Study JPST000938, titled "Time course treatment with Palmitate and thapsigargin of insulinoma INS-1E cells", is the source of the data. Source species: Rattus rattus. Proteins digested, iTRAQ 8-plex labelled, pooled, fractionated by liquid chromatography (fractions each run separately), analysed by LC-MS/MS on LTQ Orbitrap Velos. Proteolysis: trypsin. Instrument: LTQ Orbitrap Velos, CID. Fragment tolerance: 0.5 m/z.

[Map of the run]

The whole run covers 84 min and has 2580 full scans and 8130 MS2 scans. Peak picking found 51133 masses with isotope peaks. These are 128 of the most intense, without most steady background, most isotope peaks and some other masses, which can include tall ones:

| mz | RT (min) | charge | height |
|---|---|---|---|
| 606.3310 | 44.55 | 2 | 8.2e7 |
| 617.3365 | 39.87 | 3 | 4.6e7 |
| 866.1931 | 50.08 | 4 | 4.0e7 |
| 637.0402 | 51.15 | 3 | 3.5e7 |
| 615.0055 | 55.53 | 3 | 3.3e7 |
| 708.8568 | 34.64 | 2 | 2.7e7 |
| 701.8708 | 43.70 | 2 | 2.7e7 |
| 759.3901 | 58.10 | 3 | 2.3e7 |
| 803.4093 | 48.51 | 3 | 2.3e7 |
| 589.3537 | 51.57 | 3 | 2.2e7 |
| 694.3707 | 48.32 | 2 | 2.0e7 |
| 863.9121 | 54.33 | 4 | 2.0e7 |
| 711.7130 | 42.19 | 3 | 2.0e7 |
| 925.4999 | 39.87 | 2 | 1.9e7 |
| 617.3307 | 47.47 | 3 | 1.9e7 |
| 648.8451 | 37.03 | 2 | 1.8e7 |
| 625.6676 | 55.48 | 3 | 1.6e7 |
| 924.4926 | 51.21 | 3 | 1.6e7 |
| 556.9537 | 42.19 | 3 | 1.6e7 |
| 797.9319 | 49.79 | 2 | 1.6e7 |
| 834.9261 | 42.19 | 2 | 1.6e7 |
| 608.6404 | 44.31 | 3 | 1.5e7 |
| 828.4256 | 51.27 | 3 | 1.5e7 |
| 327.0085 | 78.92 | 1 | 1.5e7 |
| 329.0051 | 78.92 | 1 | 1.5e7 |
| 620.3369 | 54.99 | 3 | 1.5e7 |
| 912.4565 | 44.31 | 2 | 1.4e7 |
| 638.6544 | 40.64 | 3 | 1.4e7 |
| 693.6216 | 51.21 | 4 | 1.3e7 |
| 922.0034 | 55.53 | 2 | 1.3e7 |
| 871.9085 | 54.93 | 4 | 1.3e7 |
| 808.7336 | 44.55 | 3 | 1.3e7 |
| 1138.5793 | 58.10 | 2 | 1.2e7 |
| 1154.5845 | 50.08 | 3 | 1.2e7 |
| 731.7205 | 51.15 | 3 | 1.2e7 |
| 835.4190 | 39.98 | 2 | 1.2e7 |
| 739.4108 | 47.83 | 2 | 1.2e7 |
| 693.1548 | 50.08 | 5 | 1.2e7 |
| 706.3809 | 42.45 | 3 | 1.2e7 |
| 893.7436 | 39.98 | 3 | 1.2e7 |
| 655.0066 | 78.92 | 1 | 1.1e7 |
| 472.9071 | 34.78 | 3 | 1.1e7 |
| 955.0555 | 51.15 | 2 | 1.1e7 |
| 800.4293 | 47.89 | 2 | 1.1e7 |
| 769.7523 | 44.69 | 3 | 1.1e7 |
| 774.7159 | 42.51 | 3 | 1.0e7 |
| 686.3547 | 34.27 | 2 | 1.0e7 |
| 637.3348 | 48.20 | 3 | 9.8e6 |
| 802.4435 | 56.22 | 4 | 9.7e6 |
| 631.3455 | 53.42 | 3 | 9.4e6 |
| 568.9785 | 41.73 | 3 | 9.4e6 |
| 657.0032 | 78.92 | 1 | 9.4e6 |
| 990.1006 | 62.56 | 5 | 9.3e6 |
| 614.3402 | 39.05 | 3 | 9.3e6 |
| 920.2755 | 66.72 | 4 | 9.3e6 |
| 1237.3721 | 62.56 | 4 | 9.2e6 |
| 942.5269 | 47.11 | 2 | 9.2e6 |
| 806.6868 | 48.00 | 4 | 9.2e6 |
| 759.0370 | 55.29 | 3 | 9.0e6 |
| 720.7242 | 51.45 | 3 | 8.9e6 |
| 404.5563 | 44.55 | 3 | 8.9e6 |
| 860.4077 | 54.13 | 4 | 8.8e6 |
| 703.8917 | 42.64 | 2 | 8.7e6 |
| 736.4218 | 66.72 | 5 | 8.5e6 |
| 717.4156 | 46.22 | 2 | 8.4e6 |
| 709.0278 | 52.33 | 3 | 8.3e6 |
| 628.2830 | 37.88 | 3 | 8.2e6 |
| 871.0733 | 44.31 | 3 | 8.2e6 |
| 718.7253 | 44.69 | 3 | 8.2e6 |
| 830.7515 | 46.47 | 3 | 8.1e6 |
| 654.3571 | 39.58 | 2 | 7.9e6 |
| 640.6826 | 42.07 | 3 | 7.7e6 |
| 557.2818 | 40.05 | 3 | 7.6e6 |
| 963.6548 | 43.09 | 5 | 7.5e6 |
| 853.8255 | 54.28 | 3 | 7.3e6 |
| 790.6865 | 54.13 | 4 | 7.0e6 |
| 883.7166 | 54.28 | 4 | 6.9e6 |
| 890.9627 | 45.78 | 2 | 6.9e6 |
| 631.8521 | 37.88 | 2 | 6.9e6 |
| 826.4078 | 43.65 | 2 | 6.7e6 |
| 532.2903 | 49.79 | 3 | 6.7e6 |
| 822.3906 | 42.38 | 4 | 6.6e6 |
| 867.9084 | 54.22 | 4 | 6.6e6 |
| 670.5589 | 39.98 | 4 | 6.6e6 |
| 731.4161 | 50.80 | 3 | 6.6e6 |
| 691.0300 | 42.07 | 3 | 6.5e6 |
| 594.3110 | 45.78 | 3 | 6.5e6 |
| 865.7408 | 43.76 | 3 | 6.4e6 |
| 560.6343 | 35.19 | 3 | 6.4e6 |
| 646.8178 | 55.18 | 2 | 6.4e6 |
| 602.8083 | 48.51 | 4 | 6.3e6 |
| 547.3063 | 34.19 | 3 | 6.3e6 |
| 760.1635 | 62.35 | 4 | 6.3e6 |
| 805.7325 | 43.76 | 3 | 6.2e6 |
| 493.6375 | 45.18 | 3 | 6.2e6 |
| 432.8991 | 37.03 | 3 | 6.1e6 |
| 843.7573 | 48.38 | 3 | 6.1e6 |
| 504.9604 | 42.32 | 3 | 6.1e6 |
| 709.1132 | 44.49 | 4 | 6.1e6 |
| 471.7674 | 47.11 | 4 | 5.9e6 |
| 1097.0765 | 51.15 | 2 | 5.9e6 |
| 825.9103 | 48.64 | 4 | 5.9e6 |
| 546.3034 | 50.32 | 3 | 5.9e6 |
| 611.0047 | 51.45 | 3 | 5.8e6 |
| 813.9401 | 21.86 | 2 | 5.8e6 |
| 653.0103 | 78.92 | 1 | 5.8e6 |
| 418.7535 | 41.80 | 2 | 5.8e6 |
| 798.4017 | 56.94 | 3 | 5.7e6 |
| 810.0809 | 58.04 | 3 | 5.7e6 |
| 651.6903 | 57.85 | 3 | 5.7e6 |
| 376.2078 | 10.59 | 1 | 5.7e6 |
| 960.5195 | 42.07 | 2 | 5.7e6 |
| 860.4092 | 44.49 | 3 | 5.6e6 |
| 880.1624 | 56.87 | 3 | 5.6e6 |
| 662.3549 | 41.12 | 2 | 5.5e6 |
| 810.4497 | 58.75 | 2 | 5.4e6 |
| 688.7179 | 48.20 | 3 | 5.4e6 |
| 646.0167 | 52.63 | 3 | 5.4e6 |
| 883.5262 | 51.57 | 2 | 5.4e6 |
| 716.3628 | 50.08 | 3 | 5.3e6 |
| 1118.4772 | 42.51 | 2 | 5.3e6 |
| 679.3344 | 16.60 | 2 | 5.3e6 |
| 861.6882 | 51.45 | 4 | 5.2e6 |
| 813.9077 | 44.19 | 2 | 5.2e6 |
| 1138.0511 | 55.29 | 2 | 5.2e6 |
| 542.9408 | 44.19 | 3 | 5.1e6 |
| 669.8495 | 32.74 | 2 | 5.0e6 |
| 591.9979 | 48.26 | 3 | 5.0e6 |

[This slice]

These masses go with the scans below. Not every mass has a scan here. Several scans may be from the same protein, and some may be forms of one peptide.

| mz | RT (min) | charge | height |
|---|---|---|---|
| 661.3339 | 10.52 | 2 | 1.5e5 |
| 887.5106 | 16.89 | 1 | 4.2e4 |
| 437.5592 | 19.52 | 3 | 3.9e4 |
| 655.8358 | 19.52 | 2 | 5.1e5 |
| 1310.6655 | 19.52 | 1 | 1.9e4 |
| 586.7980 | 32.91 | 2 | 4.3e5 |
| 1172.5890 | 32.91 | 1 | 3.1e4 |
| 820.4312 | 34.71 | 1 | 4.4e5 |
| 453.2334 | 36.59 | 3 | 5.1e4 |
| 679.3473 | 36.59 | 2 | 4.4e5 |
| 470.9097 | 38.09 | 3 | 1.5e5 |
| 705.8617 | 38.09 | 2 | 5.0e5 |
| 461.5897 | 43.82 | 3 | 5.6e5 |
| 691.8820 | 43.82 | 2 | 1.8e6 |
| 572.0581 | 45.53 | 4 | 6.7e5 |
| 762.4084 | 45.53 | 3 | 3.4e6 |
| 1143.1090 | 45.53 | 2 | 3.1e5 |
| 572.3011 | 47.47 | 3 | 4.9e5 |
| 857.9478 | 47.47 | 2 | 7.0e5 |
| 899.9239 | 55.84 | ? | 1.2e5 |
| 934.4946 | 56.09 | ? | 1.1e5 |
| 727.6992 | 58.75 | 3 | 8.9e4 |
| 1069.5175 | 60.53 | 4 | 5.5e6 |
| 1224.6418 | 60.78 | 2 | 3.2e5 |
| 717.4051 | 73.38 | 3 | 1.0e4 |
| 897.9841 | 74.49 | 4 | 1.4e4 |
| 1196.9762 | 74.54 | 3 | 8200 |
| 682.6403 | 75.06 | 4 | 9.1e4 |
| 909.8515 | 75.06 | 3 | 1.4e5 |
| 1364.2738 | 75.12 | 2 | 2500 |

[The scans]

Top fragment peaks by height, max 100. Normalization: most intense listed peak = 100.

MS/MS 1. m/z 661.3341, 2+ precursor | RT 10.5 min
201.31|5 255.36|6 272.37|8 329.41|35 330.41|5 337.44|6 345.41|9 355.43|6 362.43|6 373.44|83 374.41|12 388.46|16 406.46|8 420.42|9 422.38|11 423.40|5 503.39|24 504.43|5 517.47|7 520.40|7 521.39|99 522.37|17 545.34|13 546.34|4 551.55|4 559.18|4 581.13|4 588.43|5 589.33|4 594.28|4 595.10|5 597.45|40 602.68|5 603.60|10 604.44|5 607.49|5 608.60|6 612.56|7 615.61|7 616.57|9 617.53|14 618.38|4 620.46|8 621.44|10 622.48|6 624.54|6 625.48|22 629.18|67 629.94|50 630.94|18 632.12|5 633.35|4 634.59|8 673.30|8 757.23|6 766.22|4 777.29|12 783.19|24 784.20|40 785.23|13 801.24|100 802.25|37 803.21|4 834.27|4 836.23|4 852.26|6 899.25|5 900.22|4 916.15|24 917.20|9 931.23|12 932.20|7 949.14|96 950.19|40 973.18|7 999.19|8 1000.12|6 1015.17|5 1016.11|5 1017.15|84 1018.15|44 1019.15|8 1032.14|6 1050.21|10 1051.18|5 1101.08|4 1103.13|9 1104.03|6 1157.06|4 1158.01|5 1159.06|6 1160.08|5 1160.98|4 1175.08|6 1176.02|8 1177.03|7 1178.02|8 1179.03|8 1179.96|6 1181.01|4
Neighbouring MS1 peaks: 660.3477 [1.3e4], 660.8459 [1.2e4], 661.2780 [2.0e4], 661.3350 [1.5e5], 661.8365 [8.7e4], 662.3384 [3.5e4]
Peptide: [iTRAQ8plex]-TDQQGDTPR
Probability: 0.99
Next best: none in contention
Source protein: Diacylglycerol kinase zeta (Dgkz, O08560, Rattus norvegicus)
Annotated peaks: 545.34 y5 | 673.30 y6 | 801.24 y7 | 916.15 y8 | 521.39 b2 | 777.29 b4 | 834.27 b5 | 949.14 b6 | 1050.21 b7 | 783.19 y7-H2O | 899.25 y8-NH3 | 931.23 b6-H2O | 621.44 a3 | 522.37 b2 M+1 | 546.34 y5 M+1 | 802.25 y7 M+1 | 917.20 y8 M+1 | 950.19 b6 M+1 | 1051.18 b7 M+1

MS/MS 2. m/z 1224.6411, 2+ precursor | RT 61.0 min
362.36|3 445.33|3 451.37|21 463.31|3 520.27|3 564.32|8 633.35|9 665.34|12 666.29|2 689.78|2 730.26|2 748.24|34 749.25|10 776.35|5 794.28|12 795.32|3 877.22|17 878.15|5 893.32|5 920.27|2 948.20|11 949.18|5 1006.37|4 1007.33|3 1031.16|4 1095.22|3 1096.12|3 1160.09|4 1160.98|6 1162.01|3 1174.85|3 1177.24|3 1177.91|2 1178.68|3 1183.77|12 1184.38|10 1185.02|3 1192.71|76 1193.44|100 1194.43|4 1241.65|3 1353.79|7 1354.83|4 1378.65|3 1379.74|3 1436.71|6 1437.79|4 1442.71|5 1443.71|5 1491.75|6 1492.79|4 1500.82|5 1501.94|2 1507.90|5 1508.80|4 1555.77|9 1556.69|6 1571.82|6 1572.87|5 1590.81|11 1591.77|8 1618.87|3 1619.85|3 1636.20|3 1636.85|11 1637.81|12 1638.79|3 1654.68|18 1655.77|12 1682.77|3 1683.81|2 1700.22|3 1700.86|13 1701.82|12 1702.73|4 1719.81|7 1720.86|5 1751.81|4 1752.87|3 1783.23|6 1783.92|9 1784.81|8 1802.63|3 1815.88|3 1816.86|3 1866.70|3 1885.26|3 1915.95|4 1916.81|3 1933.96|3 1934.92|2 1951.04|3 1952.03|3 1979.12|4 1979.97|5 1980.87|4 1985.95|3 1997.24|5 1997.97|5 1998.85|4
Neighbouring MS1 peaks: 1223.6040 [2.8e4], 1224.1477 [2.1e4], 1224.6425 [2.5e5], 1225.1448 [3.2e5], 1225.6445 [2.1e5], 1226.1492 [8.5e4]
Peptide: [iTRAQ8plex]-GTGLDEAM[Oxidation]EW[Dioxidation]LVETLK[iTRAQ8plex]
Probability: 0.40
Next best: something else (0.60)
Source protein: ADP-ribosylation factor-like protein 1 (Arl1, P61212, Rattus norvegicus), if the peptide is right
Annotated peaks: 451.37 y1 | 564.32 y2 | 665.34 y3 | 794.28 y4 | 893.32 y5 | 1006.37 y6 | 1353.79 y8 | 1500.82 y9 | 1571.82 y10 | 1700.86 y11 | 1815.88 y12 | 1985.95 y14 | 463.31 b2 | 520.27 b3 | 633.35 b4 | 748.24 b5 | 877.22 b6 | 948.20 b7 | 1442.71 b10 | 1555.77 b11 | 1654.68 b12 | 1783.92 b13 | 1997.97 b15 | 776.35 y4-H2O | 1682.77 y11-H2O | 445.33 b2-H2O | 730.26 b5-H2O | 1636.85 b12-H2O | 1866.70 b14-H2O | 666.29 y3 M+1 | 749.25 b5 M+1 | 795.32 y4 M+1 | 878.15 b6 M+1 | 949.18 b7 M+1 | 1007.33 y6 M+1 | 1354.83 y8 M+1 | 1443.71 b10 M+1 | 1501.94 y9 M+1 | 1556.69 b11 M+1 | 1572.87 y10 M+1 | 1655.77 b12 M+1 | 1701.82 y11 M+1 | 1784.81 b13 M+1 | 1816.86 y12 M+1 | 1998.85 b15 M+1

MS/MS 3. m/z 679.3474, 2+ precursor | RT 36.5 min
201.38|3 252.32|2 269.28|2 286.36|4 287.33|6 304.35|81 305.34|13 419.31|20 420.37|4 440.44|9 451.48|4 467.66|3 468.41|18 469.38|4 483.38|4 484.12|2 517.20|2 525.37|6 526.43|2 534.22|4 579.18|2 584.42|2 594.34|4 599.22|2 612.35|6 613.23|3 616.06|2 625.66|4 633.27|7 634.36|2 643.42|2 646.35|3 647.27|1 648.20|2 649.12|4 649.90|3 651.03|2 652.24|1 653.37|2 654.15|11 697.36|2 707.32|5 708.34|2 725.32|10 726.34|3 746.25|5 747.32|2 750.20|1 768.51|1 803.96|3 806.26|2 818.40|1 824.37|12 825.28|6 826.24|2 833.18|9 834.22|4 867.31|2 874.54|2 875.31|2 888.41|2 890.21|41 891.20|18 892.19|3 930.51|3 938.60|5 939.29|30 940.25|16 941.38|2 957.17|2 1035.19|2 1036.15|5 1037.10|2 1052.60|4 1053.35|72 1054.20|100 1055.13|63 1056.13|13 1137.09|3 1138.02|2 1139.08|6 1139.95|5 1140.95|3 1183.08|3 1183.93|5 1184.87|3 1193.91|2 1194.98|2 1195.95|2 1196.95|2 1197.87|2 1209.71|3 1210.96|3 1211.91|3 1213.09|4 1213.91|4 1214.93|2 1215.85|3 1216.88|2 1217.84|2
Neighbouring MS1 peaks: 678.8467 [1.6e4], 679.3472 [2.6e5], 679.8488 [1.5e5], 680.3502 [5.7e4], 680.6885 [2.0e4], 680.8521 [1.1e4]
Peptide: [iTRAQ8plex]-YGSIVDDER
Probability: 0.99
Next best: none in contention
Source protein: IQ motif containing GTPase activating protein 2 (Iqgap2, A0A8I6AM38, Rattus norvegicus)
Annotated peaks: 304.35 y2 | 419.31 y3 | 534.22 y4 | 633.27 y5 | 746.25 y6 | 833.18 y7 | 890.21 y8 | 468.41 b1 | 525.37 b2 | 612.35 b3 | 725.32 b4 | 824.37 b5 | 939.29 b6 | 1054.20 b7 | 594.34 b3-H2O | 707.32 b4-H2O | 440.44 a1 | 420.37 y3 M+1 | 469.38 b1 M+1 | 526.43 b2 M+1 | 613.23 b3 M+1 | 634.36 y5 M+1 | 708.34 b4-H2O M+1 | 726.34 b4 M+1 | 747.32 y6 M+1 | 825.28 b5 M+1 | 834.22 y7 M+1 | 891.20 y8 M+1 | 940.25 b6 M+1 | 1055.13 b7 M+1

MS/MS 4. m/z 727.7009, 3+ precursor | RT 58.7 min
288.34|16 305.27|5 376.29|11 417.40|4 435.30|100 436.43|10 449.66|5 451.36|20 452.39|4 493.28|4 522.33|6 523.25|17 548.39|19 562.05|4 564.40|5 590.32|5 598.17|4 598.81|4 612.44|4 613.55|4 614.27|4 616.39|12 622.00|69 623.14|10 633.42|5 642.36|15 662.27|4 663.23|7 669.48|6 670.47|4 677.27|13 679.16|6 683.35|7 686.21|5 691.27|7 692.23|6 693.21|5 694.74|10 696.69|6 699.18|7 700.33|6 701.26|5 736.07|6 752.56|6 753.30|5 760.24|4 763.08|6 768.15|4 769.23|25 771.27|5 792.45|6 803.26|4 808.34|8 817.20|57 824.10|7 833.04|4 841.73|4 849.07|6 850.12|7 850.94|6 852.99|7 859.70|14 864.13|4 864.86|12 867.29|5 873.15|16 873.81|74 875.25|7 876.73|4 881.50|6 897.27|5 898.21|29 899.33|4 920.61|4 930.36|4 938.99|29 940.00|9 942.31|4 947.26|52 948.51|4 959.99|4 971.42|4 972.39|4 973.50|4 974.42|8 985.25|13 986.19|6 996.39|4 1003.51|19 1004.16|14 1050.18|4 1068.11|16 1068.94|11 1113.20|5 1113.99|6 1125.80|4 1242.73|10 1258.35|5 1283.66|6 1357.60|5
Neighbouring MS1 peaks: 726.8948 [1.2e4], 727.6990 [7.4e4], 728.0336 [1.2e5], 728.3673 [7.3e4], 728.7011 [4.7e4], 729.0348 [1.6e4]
Peptide: [iTRAQ8plex]-AFVFESQEDM[Oxidation]EIFLR
Probability: 0.99
Next best: none in contention
Source protein: Structural maintenance of chromosomes protein 5 (Smc5, A0ABK0LTW9, Rattus norvegicus)
Annotated peaks: 288.34 y2 | 435.30 y3 | 677.27 y5 | 598.81 y9 2+ | 642.36 y10 2+ | 376.29 b1 | 523.25 b2 | 769.23 b4 | 898.21 b5 | 985.25 b6 | 1242.73 b8 | 622.00 b8 2+ | 1357.60 b9 | 817.20 b11 2+ | 873.81 b12 2+ | 947.26 b13 2+ | 1004.16 b14 2+ | 864.86 b12-H2O 2+ | 548.39 y4 or b7-H2O 2+ | 436.43 y3 M+1 | 899.33 b5 M+1 | 986.19 b6 M+1

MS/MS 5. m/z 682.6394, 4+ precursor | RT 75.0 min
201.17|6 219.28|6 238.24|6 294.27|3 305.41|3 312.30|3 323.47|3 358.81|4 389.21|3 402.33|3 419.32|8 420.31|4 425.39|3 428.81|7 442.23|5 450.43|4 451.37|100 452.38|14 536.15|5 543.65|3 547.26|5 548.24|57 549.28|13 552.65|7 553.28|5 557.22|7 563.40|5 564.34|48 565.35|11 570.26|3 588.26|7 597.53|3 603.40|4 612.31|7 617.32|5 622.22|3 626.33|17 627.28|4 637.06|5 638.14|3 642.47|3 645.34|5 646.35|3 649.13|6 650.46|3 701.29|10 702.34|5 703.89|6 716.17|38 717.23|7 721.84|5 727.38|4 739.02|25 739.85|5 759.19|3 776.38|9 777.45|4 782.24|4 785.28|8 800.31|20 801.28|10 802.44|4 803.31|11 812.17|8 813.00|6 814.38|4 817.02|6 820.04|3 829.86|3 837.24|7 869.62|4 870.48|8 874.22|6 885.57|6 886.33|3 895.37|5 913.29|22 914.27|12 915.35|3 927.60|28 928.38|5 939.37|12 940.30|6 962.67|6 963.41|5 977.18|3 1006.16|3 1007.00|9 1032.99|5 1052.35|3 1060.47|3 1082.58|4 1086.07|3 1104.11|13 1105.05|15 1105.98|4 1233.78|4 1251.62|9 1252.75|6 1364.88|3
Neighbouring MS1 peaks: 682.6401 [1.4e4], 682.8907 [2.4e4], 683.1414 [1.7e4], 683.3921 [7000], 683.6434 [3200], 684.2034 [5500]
Peptide: [iTRAQ8plex]-NEPASADDFLPTLIYIVLK[iTRAQ8plex]
Probability: 0.99
Next best: none in contention
Source protein: RAB guanine nucleotide exchange factor 1 (Rabgef1, A0A8I6ABA8, Rattus norvegicus)
Annotated peaks: 451.37 y1 | 564.34 y2 | 776.38 y4 | 939.37 y5 | 739.02 y10 2+ | 927.60 y13 2+ | 1007.00 y15 2+ | 419.32 b1 | 548.24 b2 | 716.17 b4 | 803.31 b5 | 1251.62 b9 | 626.33 b9 2+ | 452.38 y1 M+1 | 549.28 b2 M+1 | 565.35 y2 M+1 | 717.23 b4 M+1 | 777.45 y4 M+1 | 940.30 y5 M+1 | 1252.75 b9 M+1

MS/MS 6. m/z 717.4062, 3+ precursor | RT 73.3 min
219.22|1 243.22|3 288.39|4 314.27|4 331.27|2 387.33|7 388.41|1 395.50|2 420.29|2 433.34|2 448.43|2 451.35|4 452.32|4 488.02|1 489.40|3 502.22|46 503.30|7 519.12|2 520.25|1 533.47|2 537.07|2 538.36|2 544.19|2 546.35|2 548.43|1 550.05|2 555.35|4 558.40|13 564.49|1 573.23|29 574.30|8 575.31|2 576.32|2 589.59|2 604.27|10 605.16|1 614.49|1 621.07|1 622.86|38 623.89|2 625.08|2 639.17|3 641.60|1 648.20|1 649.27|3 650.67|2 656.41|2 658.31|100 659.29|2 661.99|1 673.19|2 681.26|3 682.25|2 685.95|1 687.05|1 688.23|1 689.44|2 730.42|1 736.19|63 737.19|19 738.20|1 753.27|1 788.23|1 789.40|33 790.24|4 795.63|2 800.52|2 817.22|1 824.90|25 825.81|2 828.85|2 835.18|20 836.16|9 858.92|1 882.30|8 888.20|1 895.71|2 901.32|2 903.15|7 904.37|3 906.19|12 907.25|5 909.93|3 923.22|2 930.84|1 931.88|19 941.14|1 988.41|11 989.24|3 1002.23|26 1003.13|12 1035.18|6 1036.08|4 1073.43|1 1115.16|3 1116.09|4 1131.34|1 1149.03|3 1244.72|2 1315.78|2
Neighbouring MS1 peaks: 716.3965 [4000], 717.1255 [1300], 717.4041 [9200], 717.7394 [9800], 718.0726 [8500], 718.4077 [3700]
Peptide: [iTRAQ8plex]-QLEDLVIEAVYADVLR
Probability: 0.99
Next best: none in contention
Source protein: COP9 signalosome subunit 7A (Cops7a, G3V8Z9, Rattus norvegicus)
Annotated peaks: 502.22 y4 | 573.23 y5 | 736.19 y6 | 835.18 y7 | 906.19 y8 | 1035.18 y9 | 903.15 b5 | 1002.23 b6 | 558.40 b7 2+ | 622.86 b8 2+ | 658.31 b9 2+ | 789.40 b11 2+ | 824.90 b12 2+ | 882.30 b13 2+ | 931.88 b14 2+ | 988.41 b15 2+ | 649.27 b9-H2O 2+ | 503.30 y4 M+1 | 574.30 y5 M+1 | 737.19 y6 M+1 | 836.16 y7 M+1 | 907.25 y8 M+1 | 1003.13 b6 M+1 | 1036.08 y9 M+1

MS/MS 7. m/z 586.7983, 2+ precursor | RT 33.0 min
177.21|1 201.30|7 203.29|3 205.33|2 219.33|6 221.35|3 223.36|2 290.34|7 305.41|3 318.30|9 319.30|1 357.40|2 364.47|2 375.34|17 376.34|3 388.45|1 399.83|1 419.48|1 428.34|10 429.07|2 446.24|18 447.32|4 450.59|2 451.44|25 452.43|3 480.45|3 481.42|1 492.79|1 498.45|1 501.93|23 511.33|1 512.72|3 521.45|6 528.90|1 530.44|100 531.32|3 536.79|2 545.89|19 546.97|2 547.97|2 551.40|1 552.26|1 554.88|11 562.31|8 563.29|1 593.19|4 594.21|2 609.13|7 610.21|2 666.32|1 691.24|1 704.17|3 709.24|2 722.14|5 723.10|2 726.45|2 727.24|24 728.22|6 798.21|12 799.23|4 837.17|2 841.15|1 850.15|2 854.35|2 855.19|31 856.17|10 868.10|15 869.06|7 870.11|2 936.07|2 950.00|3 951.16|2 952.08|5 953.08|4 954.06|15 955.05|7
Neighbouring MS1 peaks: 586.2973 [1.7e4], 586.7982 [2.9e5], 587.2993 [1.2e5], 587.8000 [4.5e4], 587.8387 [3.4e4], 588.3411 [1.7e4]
Peptide: [Acetyl]-AGFGAM[Oxidation]EK[iTRAQ8plex]
Probability: 0.99
Next best: none in contention
Source protein: Histone acetyltransferase type B catalytic subunit (Hat1, Q5M939, Rattus norvegicus)
Annotated peaks: 451.44 y1 | 727.24 y3 | 798.21 y4 | 855.19 y5 | 501.93 y6 2+ | 530.44 y7 2+ | 318.30 b3 | 375.34 b4 | 446.24 b5 | 593.19 b6 | 722.14 b7 | 562.31 y2-H2O | 704.17 b7-H2O | 290.34 a3 | 428.34 y5 2+ or b5-H2O | 376.34 b4 M+1 | 447.32 b5 M+1 | 452.43 y1 M+1 | 563.29 y2-H2O M+1 | 594.21 b6 M+1 | 723.10 b7 M+1 | 728.22 y3 M+1 | 799.23 y4 M+1 | 856.17 y5 M+1

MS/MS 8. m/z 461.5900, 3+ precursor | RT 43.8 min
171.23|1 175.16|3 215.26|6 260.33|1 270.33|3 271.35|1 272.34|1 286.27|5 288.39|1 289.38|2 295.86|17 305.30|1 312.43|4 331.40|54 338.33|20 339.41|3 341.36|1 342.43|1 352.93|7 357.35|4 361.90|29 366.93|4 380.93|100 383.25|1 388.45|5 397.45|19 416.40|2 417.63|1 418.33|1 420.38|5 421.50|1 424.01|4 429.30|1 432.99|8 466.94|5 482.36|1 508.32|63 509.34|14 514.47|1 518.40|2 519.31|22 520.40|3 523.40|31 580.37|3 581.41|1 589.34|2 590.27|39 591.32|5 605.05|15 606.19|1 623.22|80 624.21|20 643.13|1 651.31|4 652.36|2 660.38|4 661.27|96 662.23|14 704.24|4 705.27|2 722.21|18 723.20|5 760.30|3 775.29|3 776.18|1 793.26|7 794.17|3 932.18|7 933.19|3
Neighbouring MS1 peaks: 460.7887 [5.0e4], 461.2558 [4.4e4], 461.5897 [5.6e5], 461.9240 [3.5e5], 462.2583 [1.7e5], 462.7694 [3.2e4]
Peptide: [iTRAQ8plex]-DVAAVN[Deamidated]GLYR
Probability: 0.98
Next best: none in contention
Source protein: ER membrane protein complex subunit 10 (Emc10, Q6AYH6, Rattus norvegicus)
Annotated peaks: 175.16 y1 | 338.33 y2 | 508.32 y4 | 623.22 y5 | 722.21 y6 | 361.90 y6 2+ | 793.26 y7 | 397.45 y7 2+ | 432.99 y8 2+ | 519.31 b2 | 590.27 b3 | 295.86 b3 2+ | 661.27 b4 | 331.40 b4 2+ | 760.30 b5 | 380.93 b5 2+ | 466.94 b7 2+ | 523.40 b8 2+ | 605.05 b9 2+ | 509.34 y4 M+1 | 520.40 b2 M+1 | 591.32 b3 M+1 | 624.21 y5 M+1 | 662.23 b4 M+1 | 723.20 y6 M+1 | 794.17 y7 M+1

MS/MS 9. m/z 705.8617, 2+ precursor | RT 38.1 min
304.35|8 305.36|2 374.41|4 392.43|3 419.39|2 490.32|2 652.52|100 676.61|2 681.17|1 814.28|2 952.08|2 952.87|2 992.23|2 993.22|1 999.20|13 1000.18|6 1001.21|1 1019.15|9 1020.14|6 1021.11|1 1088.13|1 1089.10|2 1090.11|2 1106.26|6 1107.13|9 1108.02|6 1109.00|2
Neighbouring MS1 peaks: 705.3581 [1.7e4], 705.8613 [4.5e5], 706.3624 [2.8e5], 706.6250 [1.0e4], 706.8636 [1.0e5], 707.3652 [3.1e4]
Peptide: [iTRAQ8plex]-SPQIFDDER
Probability: 0.90
Next best: none in contention
Source protein: Unconventional myosin-Id (Myo1d, Q63357, Rattus norvegicus)
Annotated peaks: 304.35 y2 | 392.43 b1

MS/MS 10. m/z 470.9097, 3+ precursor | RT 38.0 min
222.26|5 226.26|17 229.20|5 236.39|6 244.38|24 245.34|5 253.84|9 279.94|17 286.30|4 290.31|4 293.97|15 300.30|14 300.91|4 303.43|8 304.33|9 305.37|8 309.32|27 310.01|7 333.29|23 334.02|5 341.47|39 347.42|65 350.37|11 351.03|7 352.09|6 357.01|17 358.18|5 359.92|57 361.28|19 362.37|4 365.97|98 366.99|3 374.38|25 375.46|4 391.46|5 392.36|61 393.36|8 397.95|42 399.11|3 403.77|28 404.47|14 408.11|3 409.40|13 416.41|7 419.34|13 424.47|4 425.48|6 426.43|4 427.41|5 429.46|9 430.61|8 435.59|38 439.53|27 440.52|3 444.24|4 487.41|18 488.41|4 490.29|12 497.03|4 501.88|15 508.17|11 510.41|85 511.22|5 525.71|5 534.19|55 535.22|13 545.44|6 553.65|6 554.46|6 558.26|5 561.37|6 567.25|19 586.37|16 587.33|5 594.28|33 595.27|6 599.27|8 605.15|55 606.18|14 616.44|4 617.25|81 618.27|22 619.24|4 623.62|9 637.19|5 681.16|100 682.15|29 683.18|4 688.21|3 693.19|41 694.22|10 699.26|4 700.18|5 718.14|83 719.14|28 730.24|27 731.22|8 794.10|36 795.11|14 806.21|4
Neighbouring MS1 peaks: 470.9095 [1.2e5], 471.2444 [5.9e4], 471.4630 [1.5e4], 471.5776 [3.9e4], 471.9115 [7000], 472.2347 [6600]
Peptide: [iTRAQ8plex]-SPQIFDDER
Probability: 0.98
Next best: none in contention
Source protein: Unconventional myosin-Id (Myo1d, Q63357, Rattus norvegicus)
Annotated peaks: 534.19 y4 | 681.16 y5 | 341.47 y5 2+ | 794.10 y6 | 397.95 y6 2+ | 510.41 y8 2+ | 617.25 b3 | 730.24 b4 | 365.97 b4 2+ | 535.22 y4 M+1 | 618.27 b3 M+1 | 682.15 y5 M+1 | 731.22 b4 M+1 | 795.11 y6 M+1

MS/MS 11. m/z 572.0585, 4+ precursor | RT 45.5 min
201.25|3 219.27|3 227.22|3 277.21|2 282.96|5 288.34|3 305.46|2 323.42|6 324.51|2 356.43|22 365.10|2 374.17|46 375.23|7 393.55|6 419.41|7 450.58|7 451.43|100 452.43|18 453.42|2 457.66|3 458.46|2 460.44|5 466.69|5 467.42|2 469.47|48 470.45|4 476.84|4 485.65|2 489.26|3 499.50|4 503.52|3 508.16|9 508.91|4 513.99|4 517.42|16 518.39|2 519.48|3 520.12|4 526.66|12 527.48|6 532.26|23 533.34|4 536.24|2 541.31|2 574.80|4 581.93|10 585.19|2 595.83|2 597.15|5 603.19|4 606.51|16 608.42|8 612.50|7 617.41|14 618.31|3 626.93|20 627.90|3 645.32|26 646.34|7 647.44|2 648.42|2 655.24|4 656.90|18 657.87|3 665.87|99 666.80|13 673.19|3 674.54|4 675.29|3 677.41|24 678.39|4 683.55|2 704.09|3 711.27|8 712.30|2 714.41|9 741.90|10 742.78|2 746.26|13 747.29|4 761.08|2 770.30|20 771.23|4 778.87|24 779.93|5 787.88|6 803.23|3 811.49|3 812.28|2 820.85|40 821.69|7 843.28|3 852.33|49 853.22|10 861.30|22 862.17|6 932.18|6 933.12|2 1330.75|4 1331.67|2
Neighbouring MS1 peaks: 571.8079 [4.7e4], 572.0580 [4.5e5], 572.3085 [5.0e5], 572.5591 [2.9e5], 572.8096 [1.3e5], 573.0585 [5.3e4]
Peptide: [iTRAQ8plex]-NLLTGETEADPEM[Oxidation]IK[iTRAQ8plex]
Probability: 0.99
Next best: none in contention
Source protein: CLPTM1 regulator of GABA type A receptor forward trafficking (Clptm1, A0ABK0M049, Rattus norvegicus)
Annotated peaks: 451.43 y1 | 711.27 y3 | 356.43 y3 2+ | 469.47 y5 2+ | 526.66 y6 2+ | 626.93 y8 2+ | 677.41 y9 2+ | 741.90 y10 2+ | 770.30 y11 2+ | 820.85 y12 2+ | 532.26 b2 | 645.32 b3 | 746.26 b4 | 374.17 b4 2+ | 517.42 b7 2+ | 581.93 b8 2+ | 861.30 b13 2+ | 508.16 b7-H2O 2+ | 608.42 b9-H2O 2+ | 665.87 b10-H2O 2+ | 714.41 b11-H2O 2+ | 778.87 b12-H2O 2+ | 852.33 b13-H2O 2+ | 617.41 b9 2+ or a3 | 452.43 y1 M+1 | 533.34 b2 M+1 | 646.34 b3 M+1 | 712.30 y3 M+1 | 747.29 b4 M+1

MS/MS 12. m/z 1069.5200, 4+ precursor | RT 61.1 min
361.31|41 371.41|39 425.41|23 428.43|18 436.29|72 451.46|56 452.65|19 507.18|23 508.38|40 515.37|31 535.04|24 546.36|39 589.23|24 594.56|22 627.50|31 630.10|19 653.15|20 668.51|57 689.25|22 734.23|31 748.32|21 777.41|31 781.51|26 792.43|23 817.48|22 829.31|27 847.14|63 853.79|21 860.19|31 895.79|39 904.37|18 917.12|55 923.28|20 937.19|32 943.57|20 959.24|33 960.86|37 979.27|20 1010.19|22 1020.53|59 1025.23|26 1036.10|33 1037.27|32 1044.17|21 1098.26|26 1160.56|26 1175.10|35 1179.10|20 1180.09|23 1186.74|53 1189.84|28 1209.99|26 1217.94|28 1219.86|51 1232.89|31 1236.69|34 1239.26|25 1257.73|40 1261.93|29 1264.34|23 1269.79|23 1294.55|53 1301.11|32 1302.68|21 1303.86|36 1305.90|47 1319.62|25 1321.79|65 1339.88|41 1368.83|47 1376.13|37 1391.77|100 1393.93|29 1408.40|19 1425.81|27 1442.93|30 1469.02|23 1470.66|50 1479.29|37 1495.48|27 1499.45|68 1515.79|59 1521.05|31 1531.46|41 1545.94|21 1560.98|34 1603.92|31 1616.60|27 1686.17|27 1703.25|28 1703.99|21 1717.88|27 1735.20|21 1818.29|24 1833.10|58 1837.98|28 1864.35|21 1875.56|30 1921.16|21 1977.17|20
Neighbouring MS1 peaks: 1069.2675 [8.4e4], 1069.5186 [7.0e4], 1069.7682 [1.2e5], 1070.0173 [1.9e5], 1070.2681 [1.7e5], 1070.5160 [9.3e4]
Peptide: no peptide assigned

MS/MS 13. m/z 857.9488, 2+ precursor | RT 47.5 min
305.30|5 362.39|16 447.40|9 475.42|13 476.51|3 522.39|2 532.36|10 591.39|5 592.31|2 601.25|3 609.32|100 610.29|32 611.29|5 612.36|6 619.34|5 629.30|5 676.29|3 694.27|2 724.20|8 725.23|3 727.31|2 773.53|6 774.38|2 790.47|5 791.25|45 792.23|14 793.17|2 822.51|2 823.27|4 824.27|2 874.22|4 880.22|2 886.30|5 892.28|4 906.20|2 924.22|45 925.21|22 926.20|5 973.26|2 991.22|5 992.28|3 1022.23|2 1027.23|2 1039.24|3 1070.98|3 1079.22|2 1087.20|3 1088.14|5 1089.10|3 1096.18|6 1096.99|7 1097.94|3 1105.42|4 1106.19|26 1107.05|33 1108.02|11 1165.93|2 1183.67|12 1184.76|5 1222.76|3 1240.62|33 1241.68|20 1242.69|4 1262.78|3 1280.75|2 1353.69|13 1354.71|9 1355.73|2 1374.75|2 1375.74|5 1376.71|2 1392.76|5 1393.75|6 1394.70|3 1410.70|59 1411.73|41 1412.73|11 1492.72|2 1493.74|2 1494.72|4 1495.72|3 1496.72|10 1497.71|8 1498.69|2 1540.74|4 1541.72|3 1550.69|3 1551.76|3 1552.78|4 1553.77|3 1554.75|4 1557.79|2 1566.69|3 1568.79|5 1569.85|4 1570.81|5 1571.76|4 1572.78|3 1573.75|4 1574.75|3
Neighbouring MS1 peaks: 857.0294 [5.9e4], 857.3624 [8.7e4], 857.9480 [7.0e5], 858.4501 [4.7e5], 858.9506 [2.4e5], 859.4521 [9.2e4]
Peptide: [iTRAQ8plex]-GLGSGDTVDSSIFR
Probability: 0.99
Next best: none in contention
Source protein: Signal-induced proliferation-associated 1 like 3 (Sipa1l3, F1LYG2, Rattus norvegicus)
Annotated peaks: 522.39 y4 | 609.32 y5 | 724.20 y6 | 924.22 y8 | 1183.67 y11 | 1240.62 y12 | 1353.69 y13 | 362.39 b1 | 475.42 b2 | 532.36 b3 | 619.34 b4 | 676.29 b5 | 791.25 b6 | 1280.75 b11 | 1393.75 b12 | 1540.74 b13 | 601.25 b4-H2O | 773.53 b6-H2O | 1262.78 b11-H2O | 1375.74 b12-H2O | 447.40 a2 | 476.51 b2 M+1 | 610.29 y5 M+1 | 725.23 y6 M+1 | 774.38 b6-H2O M+1 | 792.23 b6 M+1 | 925.21 y8 M+1 | 1184.76 y11 M+1 | 1241.68 y12 M+1 | 1354.71 y13 M+1 | 1376.71 b12-H2O M+1 | 1394.70 b12 M+1 | 1541.72 b13 M+1

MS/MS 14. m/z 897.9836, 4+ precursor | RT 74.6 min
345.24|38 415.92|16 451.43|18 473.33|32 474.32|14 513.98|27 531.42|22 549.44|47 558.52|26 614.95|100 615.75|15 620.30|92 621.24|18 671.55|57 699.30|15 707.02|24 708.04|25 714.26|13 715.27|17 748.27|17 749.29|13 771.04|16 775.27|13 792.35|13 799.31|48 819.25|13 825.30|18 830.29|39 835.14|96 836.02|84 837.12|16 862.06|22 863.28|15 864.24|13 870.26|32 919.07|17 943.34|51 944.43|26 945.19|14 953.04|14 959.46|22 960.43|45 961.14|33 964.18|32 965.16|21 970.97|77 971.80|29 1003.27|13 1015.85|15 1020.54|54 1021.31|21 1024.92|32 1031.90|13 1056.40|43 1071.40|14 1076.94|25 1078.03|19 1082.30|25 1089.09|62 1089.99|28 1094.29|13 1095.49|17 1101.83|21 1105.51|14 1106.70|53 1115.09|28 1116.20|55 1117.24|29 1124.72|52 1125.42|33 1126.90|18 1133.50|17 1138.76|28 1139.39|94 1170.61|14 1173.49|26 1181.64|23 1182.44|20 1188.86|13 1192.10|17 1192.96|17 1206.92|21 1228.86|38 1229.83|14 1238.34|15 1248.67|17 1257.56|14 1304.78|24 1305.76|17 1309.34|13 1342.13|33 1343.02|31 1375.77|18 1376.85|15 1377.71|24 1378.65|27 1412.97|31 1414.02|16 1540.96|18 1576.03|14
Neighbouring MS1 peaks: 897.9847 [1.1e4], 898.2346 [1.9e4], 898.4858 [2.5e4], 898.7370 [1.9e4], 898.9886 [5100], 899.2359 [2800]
Peptide: [iTRAQ8plex]-LINNAITALLAQEGDVVASNAELESQFQAVR
Probability: 0.99
Next best: none in contention
Source protein: DnaJ heat shock protein family (Hsp40) member C13 (Dnajc13, A0A8I6AFJ7, Rattus norvegicus)
Annotated peaks: 345.24 y3 | 473.33 y4 | 620.30 y5 | 748.27 y6 | 835.14 y7 | 964.18 y8 | 775.27 y14 2+ | 960.43 y18 2+ | 1024.92 y19 2+ | 1089.09 y20 2+ | 1124.72 y21 2+ | 531.42 b2 | 830.29 b5 | 943.34 b6 | 1540.96 b12 | 970.97 b16 2+ | 1020.54 b17 2+ | 1056.40 b18 2+ | 1192.10 b21 2+ | 1377.71 b24 2+ | 621.24 y5 M+1 | 944.43 b6 M+1 | 965.16 y8 M+1

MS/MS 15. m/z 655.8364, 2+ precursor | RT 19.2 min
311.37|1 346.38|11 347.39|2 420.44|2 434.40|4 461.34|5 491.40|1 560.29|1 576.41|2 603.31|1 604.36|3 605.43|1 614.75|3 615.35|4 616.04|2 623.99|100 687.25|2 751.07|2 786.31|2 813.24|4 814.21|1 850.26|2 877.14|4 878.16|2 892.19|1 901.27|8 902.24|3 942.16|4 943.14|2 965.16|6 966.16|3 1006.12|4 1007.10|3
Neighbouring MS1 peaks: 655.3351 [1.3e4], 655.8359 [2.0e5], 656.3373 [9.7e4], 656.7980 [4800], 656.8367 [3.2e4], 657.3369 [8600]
Peptide: [iTRAQ8plex]-EGIM[Oxidation]VN[Deamidated]GNR
Probability: 0.98
Next best: none in contention
Source protein: RCG28487 (Gbp7, A6HW64, Rattus norvegicus)
Annotated peaks: 346.38 y3 | 877.14 y8 | 434.40 b1 | 604.36 b3 | 605.43 b3 M+1 | 878.16 y8 M+1

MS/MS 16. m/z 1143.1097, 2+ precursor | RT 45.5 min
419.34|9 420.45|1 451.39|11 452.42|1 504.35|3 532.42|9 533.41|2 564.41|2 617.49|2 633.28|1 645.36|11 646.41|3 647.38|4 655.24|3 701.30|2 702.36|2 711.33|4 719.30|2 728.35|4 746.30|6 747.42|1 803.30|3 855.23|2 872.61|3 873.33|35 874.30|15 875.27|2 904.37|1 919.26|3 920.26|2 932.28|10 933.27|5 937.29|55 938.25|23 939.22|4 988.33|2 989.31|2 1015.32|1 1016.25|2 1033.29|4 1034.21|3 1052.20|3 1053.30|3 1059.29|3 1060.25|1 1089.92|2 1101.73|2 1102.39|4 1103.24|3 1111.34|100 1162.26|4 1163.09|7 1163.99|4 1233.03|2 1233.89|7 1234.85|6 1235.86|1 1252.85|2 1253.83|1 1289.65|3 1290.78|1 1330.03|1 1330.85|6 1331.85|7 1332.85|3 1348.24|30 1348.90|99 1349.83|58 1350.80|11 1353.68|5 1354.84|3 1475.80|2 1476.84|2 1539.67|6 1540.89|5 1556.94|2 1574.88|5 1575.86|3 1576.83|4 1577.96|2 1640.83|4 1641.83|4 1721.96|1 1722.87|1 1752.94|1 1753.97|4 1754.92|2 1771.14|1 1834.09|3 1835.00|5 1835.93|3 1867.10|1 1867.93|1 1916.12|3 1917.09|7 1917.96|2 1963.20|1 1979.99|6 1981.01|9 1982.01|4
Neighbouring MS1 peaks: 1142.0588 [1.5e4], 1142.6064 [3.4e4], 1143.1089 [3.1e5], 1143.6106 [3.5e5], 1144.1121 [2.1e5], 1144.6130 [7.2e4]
The same neutral mass as scan 11, in a different charge state and at about the same time. Recurring here: that scan's b2, b3, b4, y1 and y3.
Peptide: [iTRAQ8plex]-NLLTGETEADPEM[Oxidation]IK[iTRAQ8plex]
Probability: 0.99
Next best: none in contention
Source protein: CLPTM1 regulator of GABA type A receptor forward trafficking (Clptm1, A0ABK0M049, Rattus norvegicus)
Annotated peaks: 451.39 y1 | 564.41 y2 | 711.33 y3 | 937.29 y5 | 1353.68 y9 | 1539.67 y11 | 1640.83 y12 | 1753.97 y13 | 419.34 b1 | 532.42 b2 | 645.36 b3 | 746.30 b4 | 803.30 b5 | 932.28 b6 | 1348.90 b10 | 1574.88 b12 | 1835.00 b14 | 728.35 b4-H2O | 1330.85 b10-H2O | 504.35 a2 | 420.45 b1 M+1 | 452.42 y1 M+1 | 533.41 b2 M+1 | 646.41 b3 M+1 | 747.42 b4 M+1 | 933.27 b6 M+1 | 938.25 y5 M+1 | 1349.83 b10 M+1 | 1354.84 y9 M+1 | 1575.86 b12 M+1 | 1641.83 y12 M+1 | 1754.92 y13 M+1 | 1835.93 b14 M+1

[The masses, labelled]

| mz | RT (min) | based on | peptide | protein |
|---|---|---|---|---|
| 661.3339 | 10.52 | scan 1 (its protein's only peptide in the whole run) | [iTRAQ8plex]-TDQQGDTPR | Dgkz (rests on one peptide) |
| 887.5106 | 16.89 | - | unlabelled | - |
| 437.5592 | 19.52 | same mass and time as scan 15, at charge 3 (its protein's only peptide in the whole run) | [iTRAQ8plex]-EGIM[Oxidation]VN[Deamidated]GNR | Gbp7 (rests on one peptide) |
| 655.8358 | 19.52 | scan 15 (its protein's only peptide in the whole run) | [iTRAQ8plex]-EGIM[Oxidation]VN[Deamidated]GNR | Gbp7 (rests on one peptide) |
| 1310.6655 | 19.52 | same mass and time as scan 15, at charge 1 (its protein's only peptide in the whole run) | [iTRAQ8plex]-EGIM[Oxidation]VN[Deamidated]GNR | Gbp7 (rests on one peptide) |
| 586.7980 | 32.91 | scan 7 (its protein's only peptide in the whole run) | [Acetyl]-AGFGAM[Oxidation]EK[iTRAQ8plex] | Hat1 (rests on one peptide) |
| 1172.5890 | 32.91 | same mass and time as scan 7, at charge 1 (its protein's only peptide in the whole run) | [Acetyl]-AGFGAM[Oxidation]EK[iTRAQ8plex] | Hat1 (rests on one peptide) |
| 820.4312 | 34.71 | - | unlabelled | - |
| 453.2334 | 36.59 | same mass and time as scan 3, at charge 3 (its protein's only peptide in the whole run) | [iTRAQ8plex]-YGSIVDDER | Iqgap2 (rests on one peptide) |
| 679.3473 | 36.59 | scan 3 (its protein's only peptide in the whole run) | [iTRAQ8plex]-YGSIVDDER | Iqgap2 (rests on one peptide) |
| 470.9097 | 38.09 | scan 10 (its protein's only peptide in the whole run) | [iTRAQ8plex]-SPQIFDDER | Myo1d (rests on one peptide) |
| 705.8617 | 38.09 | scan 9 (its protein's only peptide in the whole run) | [iTRAQ8plex]-SPQIFDDER | Myo1d (rests on one peptide) |
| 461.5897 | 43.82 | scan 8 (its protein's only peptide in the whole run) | [iTRAQ8plex]-DVAAVN[Deamidated]GLYR | Emc10 (rests on one peptide) |
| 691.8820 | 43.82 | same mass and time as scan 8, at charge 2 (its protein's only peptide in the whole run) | [iTRAQ8plex]-DVAAVN[Deamidated]GLYR | Emc10 (rests on one peptide) |
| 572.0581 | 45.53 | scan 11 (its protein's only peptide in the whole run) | [iTRAQ8plex]-NLLTGETEADPEM[Oxidation]IK[iTRAQ8plex] | Clptm1 (rests on one peptide) |
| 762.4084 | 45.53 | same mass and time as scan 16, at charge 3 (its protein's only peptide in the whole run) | [iTRAQ8plex]-NLLTGETEADPEM[Oxidation]IK[iTRAQ8plex] | Clptm1 (rests on one peptide) |
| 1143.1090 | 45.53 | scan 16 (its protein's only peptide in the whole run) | [iTRAQ8plex]-NLLTGETEADPEM[Oxidation]IK[iTRAQ8plex] | Clptm1 (rests on one peptide) |
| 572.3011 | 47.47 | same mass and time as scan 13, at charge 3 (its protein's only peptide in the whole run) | [iTRAQ8plex]-GLGSGDTVDSSIFR | Sipa1l3 (rests on one peptide) |
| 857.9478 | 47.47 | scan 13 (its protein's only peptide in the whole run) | [iTRAQ8plex]-GLGSGDTVDSSIFR | Sipa1l3 (rests on one peptide) |
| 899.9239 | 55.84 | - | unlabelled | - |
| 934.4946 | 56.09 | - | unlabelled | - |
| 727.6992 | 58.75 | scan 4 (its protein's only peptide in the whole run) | [iTRAQ8plex]-AFVFESQEDM[Oxidation]EIFLR | Smc5 (rests on one peptide) |
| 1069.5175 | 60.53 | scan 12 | unlabelled | - |
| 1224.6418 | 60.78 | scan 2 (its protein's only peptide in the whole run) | [iTRAQ8plex]-GTGLDEAM[Oxidation]EW[Dioxidation]LVETLK[iTRAQ8plex] (only a guess) | Arl1, if the peptide is right (rests on one peptide) |
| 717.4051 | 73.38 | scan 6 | [iTRAQ8plex]-QLEDLVIEAVYADVLR | Cops7a |
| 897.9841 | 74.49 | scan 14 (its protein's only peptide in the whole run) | [iTRAQ8plex]-LINNAITALLAQEGDVVASNAELESQFQAVR | Dnajc13 (rests on one peptide) |
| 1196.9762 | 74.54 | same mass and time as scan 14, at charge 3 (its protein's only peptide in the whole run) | [iTRAQ8plex]-LINNAITALLAQEGDVVASNAELESQFQAVR | Dnajc13 (rests on one peptide) |
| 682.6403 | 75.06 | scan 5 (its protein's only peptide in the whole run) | [iTRAQ8plex]-NEPASADDFLPTLIYIVLK[iTRAQ8plex] | Rabgef1 (rests on one peptide) |
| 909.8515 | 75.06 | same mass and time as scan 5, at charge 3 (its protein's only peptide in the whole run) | [iTRAQ8plex]-NEPASADDFLPTLIYIVLK[iTRAQ8plex] | Rabgef1 (rests on one peptide) |
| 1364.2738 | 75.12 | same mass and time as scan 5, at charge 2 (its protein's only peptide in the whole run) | [iTRAQ8plex]-NEPASADDFLPTLIYIVLK[iTRAQ8plex] | Rabgef1 (rests on one peptide) |